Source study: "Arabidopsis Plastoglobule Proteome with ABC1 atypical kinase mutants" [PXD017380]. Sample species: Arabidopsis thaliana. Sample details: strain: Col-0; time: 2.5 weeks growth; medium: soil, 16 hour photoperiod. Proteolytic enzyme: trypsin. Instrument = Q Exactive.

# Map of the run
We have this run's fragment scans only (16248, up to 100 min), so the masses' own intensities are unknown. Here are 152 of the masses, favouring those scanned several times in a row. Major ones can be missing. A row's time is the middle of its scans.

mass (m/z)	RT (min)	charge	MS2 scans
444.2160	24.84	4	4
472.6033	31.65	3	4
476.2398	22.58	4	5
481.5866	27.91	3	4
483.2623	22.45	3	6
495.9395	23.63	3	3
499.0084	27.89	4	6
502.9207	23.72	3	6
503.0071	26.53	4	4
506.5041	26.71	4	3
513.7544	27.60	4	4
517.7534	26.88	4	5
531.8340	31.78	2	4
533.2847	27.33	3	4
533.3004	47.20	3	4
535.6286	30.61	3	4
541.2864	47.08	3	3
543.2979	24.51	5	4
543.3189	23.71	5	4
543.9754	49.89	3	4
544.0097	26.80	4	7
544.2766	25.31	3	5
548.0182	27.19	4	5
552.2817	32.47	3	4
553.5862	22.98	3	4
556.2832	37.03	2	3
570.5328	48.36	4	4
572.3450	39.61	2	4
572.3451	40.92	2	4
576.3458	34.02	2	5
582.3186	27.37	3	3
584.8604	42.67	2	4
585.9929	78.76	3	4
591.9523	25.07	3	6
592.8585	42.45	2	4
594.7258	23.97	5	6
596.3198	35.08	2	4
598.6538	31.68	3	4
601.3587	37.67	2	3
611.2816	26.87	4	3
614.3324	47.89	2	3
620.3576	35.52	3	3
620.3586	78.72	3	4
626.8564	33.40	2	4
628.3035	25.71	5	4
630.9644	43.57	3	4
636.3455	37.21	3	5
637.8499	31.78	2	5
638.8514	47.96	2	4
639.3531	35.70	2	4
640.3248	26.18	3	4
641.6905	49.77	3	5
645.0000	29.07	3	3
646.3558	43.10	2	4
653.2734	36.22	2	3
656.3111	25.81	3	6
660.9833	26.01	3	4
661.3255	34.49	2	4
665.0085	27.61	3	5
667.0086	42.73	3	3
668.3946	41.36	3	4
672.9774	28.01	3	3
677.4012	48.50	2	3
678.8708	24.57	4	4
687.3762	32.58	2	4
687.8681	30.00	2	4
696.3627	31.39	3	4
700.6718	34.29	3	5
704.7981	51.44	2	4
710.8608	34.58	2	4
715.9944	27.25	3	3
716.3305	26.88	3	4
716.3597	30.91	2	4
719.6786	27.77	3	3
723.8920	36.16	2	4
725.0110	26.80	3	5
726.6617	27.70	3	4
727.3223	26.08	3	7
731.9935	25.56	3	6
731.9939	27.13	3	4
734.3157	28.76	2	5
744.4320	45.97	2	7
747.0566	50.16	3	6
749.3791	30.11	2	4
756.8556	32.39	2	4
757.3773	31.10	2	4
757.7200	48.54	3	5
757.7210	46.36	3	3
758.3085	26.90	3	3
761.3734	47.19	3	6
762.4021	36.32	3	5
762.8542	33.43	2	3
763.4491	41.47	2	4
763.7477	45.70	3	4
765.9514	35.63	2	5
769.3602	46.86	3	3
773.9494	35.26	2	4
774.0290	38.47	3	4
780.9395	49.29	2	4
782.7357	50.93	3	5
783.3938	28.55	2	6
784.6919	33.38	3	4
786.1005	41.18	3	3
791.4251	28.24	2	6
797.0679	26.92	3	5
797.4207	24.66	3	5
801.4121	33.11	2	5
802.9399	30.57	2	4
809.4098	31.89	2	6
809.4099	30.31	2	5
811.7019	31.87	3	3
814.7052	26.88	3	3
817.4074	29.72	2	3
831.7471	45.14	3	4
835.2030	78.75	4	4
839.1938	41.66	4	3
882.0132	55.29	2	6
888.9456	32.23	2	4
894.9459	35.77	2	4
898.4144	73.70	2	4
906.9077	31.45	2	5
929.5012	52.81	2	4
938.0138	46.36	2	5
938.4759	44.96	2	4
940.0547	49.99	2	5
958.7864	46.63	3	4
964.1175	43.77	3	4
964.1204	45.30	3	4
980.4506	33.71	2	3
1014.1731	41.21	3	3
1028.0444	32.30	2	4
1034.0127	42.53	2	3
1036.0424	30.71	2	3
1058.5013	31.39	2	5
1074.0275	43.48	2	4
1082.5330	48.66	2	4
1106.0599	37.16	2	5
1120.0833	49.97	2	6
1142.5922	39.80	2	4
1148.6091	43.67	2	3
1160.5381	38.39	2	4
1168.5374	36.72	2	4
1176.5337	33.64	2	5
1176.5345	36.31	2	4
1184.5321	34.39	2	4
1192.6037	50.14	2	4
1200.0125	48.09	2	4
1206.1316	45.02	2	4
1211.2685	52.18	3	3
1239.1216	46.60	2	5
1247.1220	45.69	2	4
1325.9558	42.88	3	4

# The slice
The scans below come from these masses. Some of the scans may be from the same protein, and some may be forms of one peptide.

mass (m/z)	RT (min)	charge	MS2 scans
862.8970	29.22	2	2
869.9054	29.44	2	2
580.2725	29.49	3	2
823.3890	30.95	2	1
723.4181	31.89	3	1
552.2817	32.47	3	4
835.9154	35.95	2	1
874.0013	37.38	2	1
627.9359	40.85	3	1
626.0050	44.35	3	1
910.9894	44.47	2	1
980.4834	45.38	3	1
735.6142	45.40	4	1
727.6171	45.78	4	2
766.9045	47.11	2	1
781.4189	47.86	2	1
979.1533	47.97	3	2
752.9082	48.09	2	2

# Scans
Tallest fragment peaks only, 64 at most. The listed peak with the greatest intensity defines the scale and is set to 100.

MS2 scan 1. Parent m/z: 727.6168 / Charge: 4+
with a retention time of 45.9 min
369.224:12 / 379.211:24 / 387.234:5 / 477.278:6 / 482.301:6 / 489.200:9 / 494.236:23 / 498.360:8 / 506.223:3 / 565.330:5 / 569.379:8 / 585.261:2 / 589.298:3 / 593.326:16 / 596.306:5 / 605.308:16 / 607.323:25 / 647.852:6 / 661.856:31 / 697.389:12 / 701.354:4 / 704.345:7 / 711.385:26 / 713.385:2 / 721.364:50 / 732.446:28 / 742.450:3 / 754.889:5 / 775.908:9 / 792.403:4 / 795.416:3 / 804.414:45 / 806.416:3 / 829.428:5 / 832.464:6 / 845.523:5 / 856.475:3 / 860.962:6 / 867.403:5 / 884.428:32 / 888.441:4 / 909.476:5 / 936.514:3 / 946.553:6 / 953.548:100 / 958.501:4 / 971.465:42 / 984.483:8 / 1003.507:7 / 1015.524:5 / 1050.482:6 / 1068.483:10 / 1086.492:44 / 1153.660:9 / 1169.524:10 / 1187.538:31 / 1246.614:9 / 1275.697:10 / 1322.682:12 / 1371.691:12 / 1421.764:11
Sequences that fit:
- HVLGWKPEFDLVEGLTDSYNLDFGR (confident, 99%)
From: Chloroplast stem-loop binding protein of 41 kDa b, chloroplastic (CSP41B, Q9SA52)
Assigned peaks:
379.211  y3
489.200  PEFD internal
494.236  y4
565.330  a5
585.261  y10-H2O 2+
593.326  b5
596.306  b10-H2O 2+
605.308  b10 2+
607.323  y5
661.856  b11 2+
701.354  PEFDLV internal
704.345  y6-NH3
711.385  b12 2+
721.364  y6
775.908  b13 2+
795.416  b14-H2O 2+
804.414  b14 2+
860.962  b15 2+
867.403  y7-NH3
884.428  y7
971.465  y8
1003.507  b18-H2O 2+
1068.483  y9-H2O
1086.492  y9
1169.524  y10-H2O
1187.538  y10
1322.682  b11
1421.764  b12

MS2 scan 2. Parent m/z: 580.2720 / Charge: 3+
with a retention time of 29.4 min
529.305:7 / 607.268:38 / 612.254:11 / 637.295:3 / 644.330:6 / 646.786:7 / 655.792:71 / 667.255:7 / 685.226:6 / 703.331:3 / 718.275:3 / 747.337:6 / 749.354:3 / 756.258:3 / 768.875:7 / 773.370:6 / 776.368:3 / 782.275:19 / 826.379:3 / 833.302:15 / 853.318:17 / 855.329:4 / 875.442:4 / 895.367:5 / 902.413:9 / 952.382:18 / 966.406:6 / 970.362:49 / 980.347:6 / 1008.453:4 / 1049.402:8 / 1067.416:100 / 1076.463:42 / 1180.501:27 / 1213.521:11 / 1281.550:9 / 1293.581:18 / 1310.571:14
Sequences that fit:
- SDILPHC[Propionamide]EEDAVDPK (probable, 90%)
From: Chloroplast stem-loop binding protein of 41 kDa b, chloroplastic (CSP41B, Q9SA52)
Assigned peaks:
529.305  y5
607.268  y10 2+
644.330  y6
646.786  y11-H2O 2+
655.792  y11 2+
667.255  PHC[Propionamide]EE internal
703.331  y12-H2O 2+
768.875  y13 2+
773.370  y7
826.379  y14 2+
902.413  y8
1076.463  y9
1213.521  y10
1281.550  b11
1310.571  y11

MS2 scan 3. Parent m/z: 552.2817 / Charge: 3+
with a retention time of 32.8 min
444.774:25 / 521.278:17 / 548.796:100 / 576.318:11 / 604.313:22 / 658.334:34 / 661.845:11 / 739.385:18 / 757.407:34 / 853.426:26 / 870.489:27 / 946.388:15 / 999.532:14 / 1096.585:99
Sequences that fit:
- AGGFPEPEIVHYNPK (confident, 99%)
From: Chloroplast stem-loop binding protein of 41 kDa b, chloroplastic (CSP41B, Q9SA52)
Assigned peaks:
521.278  y4
548.796  y9 2+
576.318  PEIVH internal
604.313  y10-H2O 2+
658.334  y5
661.845  y11 2+
739.385  PEIVHY internal
757.407  y6
870.489  y7
999.532  y8
1096.585  y9

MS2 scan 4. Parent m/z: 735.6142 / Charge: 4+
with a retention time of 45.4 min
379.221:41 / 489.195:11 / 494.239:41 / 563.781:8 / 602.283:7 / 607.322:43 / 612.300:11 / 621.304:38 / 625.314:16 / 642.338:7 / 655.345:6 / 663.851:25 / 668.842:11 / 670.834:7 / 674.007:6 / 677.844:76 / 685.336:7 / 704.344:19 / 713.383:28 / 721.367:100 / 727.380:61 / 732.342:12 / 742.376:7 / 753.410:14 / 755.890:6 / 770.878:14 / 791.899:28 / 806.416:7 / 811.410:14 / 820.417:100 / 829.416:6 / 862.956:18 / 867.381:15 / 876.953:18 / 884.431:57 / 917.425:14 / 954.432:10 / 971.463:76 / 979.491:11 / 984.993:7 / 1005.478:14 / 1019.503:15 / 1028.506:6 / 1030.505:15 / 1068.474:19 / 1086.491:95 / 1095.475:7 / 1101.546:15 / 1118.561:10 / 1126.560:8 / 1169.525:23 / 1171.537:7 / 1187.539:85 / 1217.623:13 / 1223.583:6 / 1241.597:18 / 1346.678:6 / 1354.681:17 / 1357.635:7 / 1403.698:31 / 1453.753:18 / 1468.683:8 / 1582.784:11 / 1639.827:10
Compared with scan 1, this peptide measures about 31.99 Da heavier. Recurring here: scan 1's y4, y5, y6, y7, y8, y9 and y10. Moved by the same mass, divided by the ion's charge: scan 1's b5 to 625.314, b10 2+ to 621.304, b11 to 1354.681, b11 2+ to 677.844, b12 to 1453.753.
Sequences that fit:
- HVLGW[Dioxidation]KPEFDLVEGLTDSYNLDFGR (probable, 85%)
- none of these (unlikely, 15%)
From: Chloroplast stem-loop binding protein of 41 kDa b, chloroplastic (CSP41B, Q9SA52)
Assigned peaks:
494.239  y4
563.781  b9 2+
602.283  PEFDL internal
607.322  y5
612.300  b10-H2O 2+
621.304  b10 2+
625.314  b5
668.842  b11-H2O 2+
677.844  b11 2+
704.344  y6-NH3
721.367  y6
727.380  b12 2+
753.410  b6
791.899  b13 2+
811.410  b14-H2O 2+
820.417  b14 2+
876.953  b15 2+
884.431  y7
954.432  y8-NH3
971.463  y8
979.491  b8
984.993  b17 2+
1019.503  b18-H2O 2+
1028.506  b18 2+
1068.474  y9-H2O
1086.491  y9
1126.560  b9
1169.525  y10-H2O
1187.539  y10
1223.583  b21 2+
1241.597  b10
1354.681  b11
1357.635  y12
1453.753  b12
1468.683  y13-H2O
1582.784  b13
1639.827  b14

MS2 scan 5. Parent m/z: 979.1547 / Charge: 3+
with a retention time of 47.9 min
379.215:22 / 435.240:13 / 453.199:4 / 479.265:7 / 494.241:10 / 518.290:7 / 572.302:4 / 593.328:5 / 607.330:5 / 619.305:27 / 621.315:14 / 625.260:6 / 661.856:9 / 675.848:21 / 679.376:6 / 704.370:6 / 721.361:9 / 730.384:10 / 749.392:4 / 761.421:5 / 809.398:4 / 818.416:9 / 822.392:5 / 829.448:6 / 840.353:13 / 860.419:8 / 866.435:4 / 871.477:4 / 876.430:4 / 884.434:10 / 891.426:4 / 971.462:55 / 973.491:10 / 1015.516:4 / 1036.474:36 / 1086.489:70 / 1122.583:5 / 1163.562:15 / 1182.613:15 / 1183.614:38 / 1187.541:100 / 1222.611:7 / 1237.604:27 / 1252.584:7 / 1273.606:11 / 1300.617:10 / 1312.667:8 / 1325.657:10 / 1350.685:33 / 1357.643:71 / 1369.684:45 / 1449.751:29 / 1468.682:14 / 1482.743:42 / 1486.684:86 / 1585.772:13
Against scan 1, the neutral mass is about 28.00 Da heavier. Recurring here: scan 1's y3, y4, y5, y6, y7, y8, y9 and y10. Shifted by that mass, divided by the ion's charge: that scan's b10 2+ to 619.305, b11 to 1350.685, b11 2+ to 675.848, b12 to 1449.751, b14 2+ to 818.416.
Sequences that fit:
- [Formyl]-HVLGWKPEFDLVEGLTDSYNLDFGR (possible, 60%)
- HVLGWK[Formyl]PEFDLVEGLTDSYNLDFGR (unlikely, 10%)
- none of these (unlikely, 30%)
The site of the modification is ambiguous.
From: Chloroplast stem-loop binding protein of 41 kDa b, chloroplastic (CSP41B, Q9SA52), if the peptide is right
Assigned peaks (top candidate):
379.215  y3
435.240  b4
494.241  y4
607.330  y5
619.305  b10 2+
621.315  b5
675.848  b11 2+
721.361  y6
809.398  b14-H2O 2+
818.416  b14 2+
829.448  b7-NH3
866.435  b15-NH3 2+
884.434  y7
971.462  y8
1036.474  y18-H2O 2+
1086.489  y9
1122.583  b9
1187.541  y10
1237.604  b10
1300.617  y11
1350.685  b11
1357.643  y12
1449.751  b12
1468.682  y13-H2O
1486.684  y13
1585.772  y14

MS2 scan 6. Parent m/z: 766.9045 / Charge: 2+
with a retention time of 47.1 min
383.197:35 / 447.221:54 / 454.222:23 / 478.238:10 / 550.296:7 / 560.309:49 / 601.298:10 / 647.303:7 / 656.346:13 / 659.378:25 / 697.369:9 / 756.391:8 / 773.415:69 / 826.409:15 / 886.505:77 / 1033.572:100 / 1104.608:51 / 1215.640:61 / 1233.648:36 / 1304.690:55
Sequences that fit:
- DLAT[Formyl]AFLNVLGNEK (probable, 90%)
From: Chloroplast stem-loop binding protein of 41 kDa b, chloroplastic (CSP41B, Q9SA52)
Assigned peaks:
447.221  y4
560.309  y5
647.303  b6
659.378  y6
756.391  y7-NH3
773.415  y7
886.505  y8
1033.572  y9
1104.608  y10
1215.640  y11-H2O
1233.648  y11
1304.690  y12

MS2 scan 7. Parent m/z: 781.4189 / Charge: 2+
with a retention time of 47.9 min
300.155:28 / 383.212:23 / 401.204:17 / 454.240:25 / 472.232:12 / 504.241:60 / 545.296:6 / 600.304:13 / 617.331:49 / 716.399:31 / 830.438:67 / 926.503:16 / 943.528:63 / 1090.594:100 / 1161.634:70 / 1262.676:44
Sequences that fit:
- DLATAFLNVLGNE[Carbamidomethyl]K (possible, 45%)
- DLATAFLNVLGNEK[Carbamidomethyl] (unlikely, 30%)
- none of these (unlikely, 25%)
The site of the modification is ambiguous.
From: Chloroplast stem-loop binding protein of 41 kDa b, chloroplastic (CSP41B, Q9SA52), if the peptide is right
Assigned peaks (top candidate):
300.155  b3
401.204  b4
472.232  b5
504.241  y4
600.304  y5-NH3
617.331  y5
716.399  y6
830.438  y7
926.503  y8-NH3
943.528  y8
1090.594  y9
1161.634  y10
1262.676  y11

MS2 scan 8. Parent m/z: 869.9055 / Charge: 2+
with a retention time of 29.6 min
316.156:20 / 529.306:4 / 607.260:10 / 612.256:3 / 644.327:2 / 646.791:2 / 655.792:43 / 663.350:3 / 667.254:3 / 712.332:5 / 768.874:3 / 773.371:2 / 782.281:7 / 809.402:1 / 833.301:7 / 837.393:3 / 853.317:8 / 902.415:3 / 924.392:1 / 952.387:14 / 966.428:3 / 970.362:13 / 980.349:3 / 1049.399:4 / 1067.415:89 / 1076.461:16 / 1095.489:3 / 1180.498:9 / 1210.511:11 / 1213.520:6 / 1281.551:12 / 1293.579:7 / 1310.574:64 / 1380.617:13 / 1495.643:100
The same neutral mass as scan 2, in a different charge state and at about the same time. Shared peaks include scan 2's y7, y8, y9, y10, y10 2+, y11, y11 2+ and y13 2+.
Sequences that fit:
- SDILPHC[Propionamide]EEDAVDPK (probable, 90%)
From: Chloroplast stem-loop binding protein of 41 kDa b, chloroplastic (CSP41B, Q9SA52)
Assigned peaks:
529.306  y5
607.260  y10 2+
644.327  y6
646.791  y11-H2O 2+
655.792  y11 2+
663.350  b6
667.254  PHC[Propionamide]EE internal
712.332  y12 2+
768.874  y13 2+
773.371  y7
782.281  PHC[Propionamide]EED internal
809.402  a7
837.393  b7
902.415  y8
1076.461  y9
1095.489  b9
1210.511  b10
1213.520  y10
1281.551  b11
1310.574  y11
1380.617  b12
1495.643  b13

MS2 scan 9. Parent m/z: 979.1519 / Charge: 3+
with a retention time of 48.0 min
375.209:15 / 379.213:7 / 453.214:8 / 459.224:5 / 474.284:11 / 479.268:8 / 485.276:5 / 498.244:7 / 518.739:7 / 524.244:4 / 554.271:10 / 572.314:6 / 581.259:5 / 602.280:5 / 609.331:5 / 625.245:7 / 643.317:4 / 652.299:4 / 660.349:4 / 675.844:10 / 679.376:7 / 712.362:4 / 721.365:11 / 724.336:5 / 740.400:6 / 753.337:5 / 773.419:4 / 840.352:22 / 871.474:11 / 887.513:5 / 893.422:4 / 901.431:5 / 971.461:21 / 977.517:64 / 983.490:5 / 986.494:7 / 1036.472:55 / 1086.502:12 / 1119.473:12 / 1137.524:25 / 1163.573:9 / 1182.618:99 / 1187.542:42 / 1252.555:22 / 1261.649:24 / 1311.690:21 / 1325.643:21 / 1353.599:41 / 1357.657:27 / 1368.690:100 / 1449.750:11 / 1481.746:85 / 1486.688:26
Sequences that fit:
- [Formyl]-HVLGWKPEFDLVEGLTDSYNLDFGR (unlikely, 25%)
- none of these (likely, 75%)
From: Chloroplast stem-loop binding protein of 41 kDa b, chloroplastic (CSP41B, Q9SA52), if the peptide is right
Assigned peaks:
375.209  b6 2+
379.213  y3
675.844  b11 2+
721.365  y6
971.461  y8
1036.472  y18-H2O 2+
1086.502  y9
1187.542  y10
1357.657  y12
1449.750  b12
1486.688  y13

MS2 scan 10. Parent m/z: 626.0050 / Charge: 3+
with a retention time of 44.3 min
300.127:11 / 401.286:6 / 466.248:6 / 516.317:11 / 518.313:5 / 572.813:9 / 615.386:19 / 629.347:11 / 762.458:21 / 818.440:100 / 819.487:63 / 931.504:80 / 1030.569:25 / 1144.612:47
Sequences that fit:
- DLATAFLNVLGNEK[Carbamidomethyl]ASR (unlikely, 35%)
- none of these (likely, 65%)
From: Chloroplast stem-loop binding protein of 41 kDa b, chloroplastic (CSP41B, Q9SA52), if the peptide is right
Assigned peaks:
466.248  y8 2+
518.313  y4
572.813  y10 2+
629.347  y11 2+
931.504  y8
1030.569  y9
1144.612  y10

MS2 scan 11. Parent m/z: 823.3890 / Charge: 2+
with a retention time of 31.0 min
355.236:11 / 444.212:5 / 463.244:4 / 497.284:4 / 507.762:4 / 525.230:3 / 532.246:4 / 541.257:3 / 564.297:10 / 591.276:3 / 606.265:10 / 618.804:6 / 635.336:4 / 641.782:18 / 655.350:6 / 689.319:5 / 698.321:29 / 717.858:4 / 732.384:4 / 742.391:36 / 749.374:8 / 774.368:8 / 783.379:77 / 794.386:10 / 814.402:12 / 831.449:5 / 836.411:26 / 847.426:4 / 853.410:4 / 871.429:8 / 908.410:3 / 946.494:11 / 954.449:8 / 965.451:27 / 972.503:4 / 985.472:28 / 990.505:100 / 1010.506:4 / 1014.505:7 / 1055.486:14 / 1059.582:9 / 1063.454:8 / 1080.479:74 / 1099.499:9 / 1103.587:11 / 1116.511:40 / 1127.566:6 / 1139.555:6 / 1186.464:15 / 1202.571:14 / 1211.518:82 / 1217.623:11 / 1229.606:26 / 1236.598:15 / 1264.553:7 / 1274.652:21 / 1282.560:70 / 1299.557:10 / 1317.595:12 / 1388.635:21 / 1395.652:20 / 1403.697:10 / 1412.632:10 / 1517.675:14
Sequences that fit:
- KEADFTTDDM[Dioxidation]ILSK (possible, 40%)
- none of these (possible, 60%)
From: Chloroplast stem-loop binding protein of 41 kDa b, chloroplastic (CSP41B, Q9SA52), if the peptide is right
Assigned peaks:
444.212  b4
591.276  b5
853.410  y7
908.410  b8
954.449  y8
1055.486  y9
1186.464  b10
1202.571  y10
1299.557  b11
1317.595  y11
1388.635  y12
1412.632  b12
1517.675  y13

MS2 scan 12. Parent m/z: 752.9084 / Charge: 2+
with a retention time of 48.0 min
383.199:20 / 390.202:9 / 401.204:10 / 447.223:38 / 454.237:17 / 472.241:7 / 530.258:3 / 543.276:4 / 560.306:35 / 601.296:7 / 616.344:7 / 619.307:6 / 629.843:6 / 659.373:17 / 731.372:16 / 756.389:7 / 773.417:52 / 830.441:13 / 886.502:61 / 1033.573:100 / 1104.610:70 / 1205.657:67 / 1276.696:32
Against scan 6, the neutral mass is about 27.99 Da lighter. The peaks in common include that scan's y4, y5, y6, y7, y8, y9 and y10. Shifted by that mass: that scan's b6 to 619.307, y11 to 1205.657, y12 to 1276.696.
Sequences that fit:
- DLATAFLNVLGNEK (confident, 99%)
From: Chloroplast stem-loop binding protein of 41 kDa b, chloroplastic (CSP41B, Q9SA52)
Assigned peaks:
390.202  y3
401.204  b4
447.223  y4
454.237  b5-H2O
472.241  b5
543.276  y5-NH3
560.306  y5
601.296  b6-H2O
619.307  b6
629.843  y12-H2O 2+
659.373  y6
756.389  y7-NH3
773.417  y7
886.502  y8
1033.573  y9
1104.610  y10
1205.657  y11
1276.696  y12

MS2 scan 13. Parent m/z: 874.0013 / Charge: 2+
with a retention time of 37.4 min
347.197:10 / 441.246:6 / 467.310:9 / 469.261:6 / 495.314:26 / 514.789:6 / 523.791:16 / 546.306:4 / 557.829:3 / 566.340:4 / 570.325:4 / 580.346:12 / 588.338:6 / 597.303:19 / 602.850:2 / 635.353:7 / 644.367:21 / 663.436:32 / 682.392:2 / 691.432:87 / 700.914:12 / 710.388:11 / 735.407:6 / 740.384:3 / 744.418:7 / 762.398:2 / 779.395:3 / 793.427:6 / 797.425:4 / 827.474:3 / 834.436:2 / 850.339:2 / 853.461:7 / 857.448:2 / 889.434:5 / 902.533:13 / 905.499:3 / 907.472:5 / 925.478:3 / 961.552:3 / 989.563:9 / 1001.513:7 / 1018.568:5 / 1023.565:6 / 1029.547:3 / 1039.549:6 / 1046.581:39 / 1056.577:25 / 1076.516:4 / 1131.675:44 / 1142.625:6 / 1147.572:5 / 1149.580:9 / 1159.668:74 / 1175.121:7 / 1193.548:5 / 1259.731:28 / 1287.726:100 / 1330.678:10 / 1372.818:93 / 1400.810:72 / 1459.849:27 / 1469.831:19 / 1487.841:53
Sequences that fit:
- AGRPIPVPNSGIQISQL (confident, 99%)
From: Chloroplast stem-loop binding protein of 41 kDa b, chloroplastic (CSP41B, Q9SA52)
Assigned peaks:
347.197  y3
467.310  a5
495.314  b5
514.789  b11-H2O 2+
523.791  b11 2+
570.325  y5-H2O
580.346  b12 2+
588.338  y5
597.303  PNSGIQ internal
635.353  b13-H2O 2+
644.367  b13 2+
663.436  a7
691.432  b7
700.914  b14 2+
744.418  b15 2+
827.474  y8-H2O
902.533  b9
989.563  b10
1029.547  b11-NH3
1039.549  y10-NH3
1046.581  b11
1056.577  y10
1131.675  a12
1142.625  b12-NH3
1159.668  b12
1259.731  a13
1287.726  b13
1372.818  a14
1400.810  b14
1459.849  a15
1469.831  b15-H2O
1487.841  b15

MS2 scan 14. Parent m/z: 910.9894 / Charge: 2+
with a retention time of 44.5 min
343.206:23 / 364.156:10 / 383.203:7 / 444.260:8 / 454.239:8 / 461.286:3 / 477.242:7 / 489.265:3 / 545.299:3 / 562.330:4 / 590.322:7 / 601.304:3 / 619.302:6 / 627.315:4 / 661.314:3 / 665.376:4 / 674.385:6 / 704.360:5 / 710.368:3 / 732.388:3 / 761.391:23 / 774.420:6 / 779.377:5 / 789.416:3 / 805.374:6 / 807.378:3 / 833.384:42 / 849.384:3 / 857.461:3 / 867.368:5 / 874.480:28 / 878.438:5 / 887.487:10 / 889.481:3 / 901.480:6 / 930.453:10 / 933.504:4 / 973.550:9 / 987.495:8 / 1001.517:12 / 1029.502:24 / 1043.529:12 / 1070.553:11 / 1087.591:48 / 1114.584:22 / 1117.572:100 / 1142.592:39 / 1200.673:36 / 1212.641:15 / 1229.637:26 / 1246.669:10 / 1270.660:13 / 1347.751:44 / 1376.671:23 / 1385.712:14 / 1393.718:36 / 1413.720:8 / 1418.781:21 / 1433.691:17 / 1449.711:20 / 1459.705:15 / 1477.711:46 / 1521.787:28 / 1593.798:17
Sequences that fit:
- DLATAFLNVLGNEKASR picked at isotope +2 (probable, 90%)
From: Chloroplast stem-loop binding protein of 41 kDa b, chloroplastic (CSP41B, Q9SA52)
Assigned peaks:
444.260  y4-NH3
454.239  b5-H2O
461.286  y4
590.322  y5
601.304  b6-H2O
619.302  b6
665.376  y12-H2O 2+
674.385  y12 2+
704.360  y6
732.388  b7
761.391  y7
857.461  y8-NH3
874.480  y8
901.480  precursor-NH3 2+
973.550  y9
1070.553  y10-NH3
1087.591  y10
1200.673  y11
1212.641  b12-NH3
1229.637  b12
1347.751  y12
1418.781  y13

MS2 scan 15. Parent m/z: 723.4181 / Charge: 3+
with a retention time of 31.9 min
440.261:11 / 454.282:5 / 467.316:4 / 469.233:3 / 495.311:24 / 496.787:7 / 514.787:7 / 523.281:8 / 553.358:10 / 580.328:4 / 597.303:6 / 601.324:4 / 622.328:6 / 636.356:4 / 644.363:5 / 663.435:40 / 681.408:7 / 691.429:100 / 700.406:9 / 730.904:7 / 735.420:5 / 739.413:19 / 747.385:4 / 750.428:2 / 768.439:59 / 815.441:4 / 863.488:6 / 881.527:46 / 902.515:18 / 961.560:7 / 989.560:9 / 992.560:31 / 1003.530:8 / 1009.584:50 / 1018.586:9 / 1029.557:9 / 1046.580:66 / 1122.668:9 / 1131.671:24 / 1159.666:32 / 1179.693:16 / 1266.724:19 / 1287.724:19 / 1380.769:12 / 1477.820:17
Compared with scan 13, this peptide measures about 421.24 Da heavier. The peaks in common include scan 13's b5, b7, b10, b11, b12, b13 and b13 2+. Shifted by that mass: that scan's y3 to 768.439 (y7 here), y5 to 1009.584 (y9 here), y10 to 1477.820 (y14 here).
Sequences that fit:
- AGRPIPVPNSGIQISQLGHVK (confident, 99%)
From: Chloroplast stem-loop binding protein of 41 kDa b, chloroplastic (CSP41B, Q9SA52)
Assigned peaks:
440.261  y4
495.311  b5
496.787  y9-NH3 2+
514.787  b11-H2O 2+
597.303  PNSGIQ internal
644.363  b13 2+
663.435  a7
681.408  y6
691.429  b7
730.904  y14-NH3 2+
735.420  b15-H2O 2+
739.413  y14 2+
750.428  y7-H2O
768.439  y7
881.527  y8
961.560  a10
989.560  b10
992.560  y9-NH3
1009.584  y9
1018.586  a11
1029.557  b11-NH3
1046.580  b11
1122.668  y10
1131.671  a12
1159.666  b12
1179.693  y11
1266.724  y12
1287.724  b13
1380.769  y13
1477.820  y14

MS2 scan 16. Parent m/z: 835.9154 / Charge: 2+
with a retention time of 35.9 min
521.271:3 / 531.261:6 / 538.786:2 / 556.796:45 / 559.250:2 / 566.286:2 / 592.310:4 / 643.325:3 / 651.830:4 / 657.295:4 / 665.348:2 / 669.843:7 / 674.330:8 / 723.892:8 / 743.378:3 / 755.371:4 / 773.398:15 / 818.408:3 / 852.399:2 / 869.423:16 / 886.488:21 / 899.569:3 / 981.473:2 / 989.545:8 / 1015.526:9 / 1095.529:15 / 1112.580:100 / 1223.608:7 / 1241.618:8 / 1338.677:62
Against scan 3, this peptide measures about 15.99 Da heavier. Shared peaks include scan 3's y4. Shifted by that mass: scan 3's y5 to 674.330, y6 to 773.398, y7 to 886.488, y8 to 1015.526, y9 to 1112.580.
Sequences that fit:
- AGGFPEPEIVH[Oxidation]YNPK (likely, 70%)
- AGGFPEPEIVHYNP[Oxidation]K (unlikely, 5%)
- none of these (unlikely, 25%)
The site of the modification is ambiguous.
From: Chloroplast stem-loop binding protein of 41 kDa b, chloroplastic (CSP41B, Q9SA52), if the peptide is right
Assigned peaks (top candidate):
521.271  y4
531.261  a6
556.796  y9 2+
559.250  b6
566.286  PEPEI internal
592.310  PEIVH[Oxidation] internal
657.295  y5-NH3
669.843  y11 2+
674.330  y5
743.378  y12 2+
773.398  y6
886.488  y7
1015.526  y8
1112.580  y9
1223.608  y10-H2O
1241.618  y10
1338.677  y11

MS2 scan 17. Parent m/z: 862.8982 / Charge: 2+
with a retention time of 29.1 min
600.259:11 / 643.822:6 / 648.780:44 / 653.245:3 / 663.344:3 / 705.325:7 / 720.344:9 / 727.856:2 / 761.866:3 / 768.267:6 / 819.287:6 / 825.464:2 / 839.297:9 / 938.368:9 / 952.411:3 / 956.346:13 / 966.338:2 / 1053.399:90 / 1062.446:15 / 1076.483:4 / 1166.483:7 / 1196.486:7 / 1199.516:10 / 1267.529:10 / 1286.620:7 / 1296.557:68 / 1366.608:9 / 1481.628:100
Against scan 2, this peptide measures about 14.01 Da lighter. Moved by the same mass, divided by the ion's charge: scan 2's b11 to 1267.529, y9 to 1062.446, y10 to 1199.516, y10 2+ to 600.259, y11 to 1296.557.
Sequences that fit:
- SDILPHC[Carbamidomethyl]EEDAVDPK (confident, 99%)
From: Chloroplast stem-loop binding protein of 41 kDa b, chloroplastic (CSP41B, Q9SA52)
Assigned peaks:
600.259  y10 2+
648.780  y11 2+
663.344  b6
705.325  y12 2+
761.866  y13 2+
768.267  PHC[Carbamidomethyl]EED internal
952.411  b8
1062.446  y9
1196.486  b10
1199.516  y10
1267.529  b11
1296.557  y11
1366.608  b12
1481.628  b13

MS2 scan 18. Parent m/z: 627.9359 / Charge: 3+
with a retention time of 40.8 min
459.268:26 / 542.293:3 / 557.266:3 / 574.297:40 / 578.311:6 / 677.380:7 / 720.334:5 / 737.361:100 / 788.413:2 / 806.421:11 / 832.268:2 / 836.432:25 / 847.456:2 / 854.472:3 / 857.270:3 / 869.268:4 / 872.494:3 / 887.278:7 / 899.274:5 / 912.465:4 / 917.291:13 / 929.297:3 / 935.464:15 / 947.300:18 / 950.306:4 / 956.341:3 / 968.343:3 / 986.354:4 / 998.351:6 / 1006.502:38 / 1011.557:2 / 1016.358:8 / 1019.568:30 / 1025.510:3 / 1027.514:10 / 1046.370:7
Sequences that fit:
- SSLSAEGFDVVYDINGR + an iron(III) ion in place of three protons (+52.911 Da) (site open) (possible, 40%)
- none of these (possible, 60%)
From: Chloroplast stem-loop binding protein of 41 kDa b, chloroplastic (CSP41B, Q9SA52), if the peptide is right
Assigned peaks:
459.268  y4
557.266  y5-NH3
574.297  y5
720.334  y6-NH3
737.361  y6
832.268  b8
836.432  y7
929.297  b9-H2O
947.300  b9
1046.370  b10

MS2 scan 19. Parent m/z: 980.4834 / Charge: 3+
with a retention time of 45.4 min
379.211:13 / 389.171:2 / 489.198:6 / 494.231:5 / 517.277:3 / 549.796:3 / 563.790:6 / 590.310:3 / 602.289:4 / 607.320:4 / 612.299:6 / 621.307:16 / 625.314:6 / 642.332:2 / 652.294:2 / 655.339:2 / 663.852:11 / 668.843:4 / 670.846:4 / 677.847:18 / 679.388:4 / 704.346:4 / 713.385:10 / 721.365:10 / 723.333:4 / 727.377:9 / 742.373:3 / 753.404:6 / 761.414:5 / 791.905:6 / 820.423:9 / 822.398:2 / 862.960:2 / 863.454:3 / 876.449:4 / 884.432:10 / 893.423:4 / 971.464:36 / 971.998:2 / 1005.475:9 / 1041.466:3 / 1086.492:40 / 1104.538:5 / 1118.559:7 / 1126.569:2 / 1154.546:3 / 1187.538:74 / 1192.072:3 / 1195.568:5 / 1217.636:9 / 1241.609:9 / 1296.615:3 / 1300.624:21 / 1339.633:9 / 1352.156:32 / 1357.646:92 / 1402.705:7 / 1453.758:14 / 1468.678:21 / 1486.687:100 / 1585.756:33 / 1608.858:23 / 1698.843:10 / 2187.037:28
The same neutral mass as scan 4, at another charge and at about the same time. Recurring here: that scan's b14 2+, y5, y6, y7, y8, y9, y10 and y12.
Sequences that fit:
- HVLGW[Dioxidation]KPEFDLVEGLTDSYNLDFGR (probable, 85%)
- none of these (unlikely, 15%)
From: Chloroplast stem-loop binding protein of 41 kDa b, chloroplastic (CSP41B, Q9SA52)
Assigned peaks:
379.211  y3
489.198  PEFD internal
517.277  LGW[Dioxidation]K internal
563.790  b9 2+
602.289  PEFDL internal
607.320  y5
612.299  b10-H2O 2+
621.307  b10 2+
625.314  b5
668.843  b11-H2O 2+
677.847  b11 2+
704.346  y6-NH3
721.365  y6
727.377  b12 2+
753.404  b6
791.905  b13 2+
820.423  b14 2+
884.432  y7
971.464  y8
1086.492  y9
1126.569  b9
1187.538  y10
1241.609  b10
1300.624  y11
1339.633  y12-H2O
1352.156  y23 2+
1357.646  y12
1453.758  b12
1468.678  y13-H2O
1486.687  y13
1585.756  y14
1698.843  y15
2187.037  y19

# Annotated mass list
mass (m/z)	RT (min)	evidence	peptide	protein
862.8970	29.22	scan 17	SDILPHC[Carbamidomethyl]EEDAVDPK	CSP41B
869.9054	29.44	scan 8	SDILPHC[Propionamide]EEDAVDPK	CSP41B
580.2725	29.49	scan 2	SDILPHC[Propionamide]EEDAVDPK	CSP41B
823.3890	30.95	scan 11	KEADFTTDDM[Dioxidation]ILSK (only a guess)	CSP41B, if the peptide is right
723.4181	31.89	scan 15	AGRPIPVPNSGIQISQLGHVK	CSP41B
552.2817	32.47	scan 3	AGGFPEPEIVHYNPK	CSP41B
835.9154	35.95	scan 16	AGGFPEPEIVH[Oxidation]YNPK (uncertain)	CSP41B, if the peptide is right
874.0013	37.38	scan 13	AGRPIPVPNSGIQISQL	CSP41B
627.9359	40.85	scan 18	SSLSAEGFDVVYDINGR with an iron(III) ion in place of three protons (+52.911 Da); the site is not settled (only a guess)	CSP41B, if the peptide is right
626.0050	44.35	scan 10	DLATAFLNVLGNEK[Carbamidomethyl]ASR (only a guess)	CSP41B, if the peptide is right
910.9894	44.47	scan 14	DLATAFLNVLGNEKASR picked at isotope +2	CSP41B
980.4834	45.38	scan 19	HVLGW[Dioxidation]KPEFDLVEGLTDSYNLDFGR	CSP41B
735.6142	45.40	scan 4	HVLGW[Dioxidation]KPEFDLVEGLTDSYNLDFGR	CSP41B
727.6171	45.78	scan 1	HVLGWKPEFDLVEGLTDSYNLDFGR	CSP41B
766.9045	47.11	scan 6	DLAT[Formyl]AFLNVLGNEK	CSP41B
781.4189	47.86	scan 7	DLATAFLNVLGNE[Carbamidomethyl]K (only a guess)	CSP41B, if the peptide is right
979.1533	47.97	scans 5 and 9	[Formyl]-HVLGWKPEFDLVEGLTDSYNLDFGR (uncertain)	CSP41B, if the peptide is right
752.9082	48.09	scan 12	DLATAFLNVLGNEK	CSP41B

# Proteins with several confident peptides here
- Scans 1, 2, 3, 4, 6, 8, 12, 13, 14, 15, 17 and 19: 7 peptides of Chloroplast stem-loop binding protein of 41 kDa b, chloroplastic (CSP41B, Q9SA52). These scans cover residues 170-184, 231-268, 291-305 and 331-355 of its 378 residues. Scans 5, 7, 9, 10, 11, 16 and 18 may belong here too.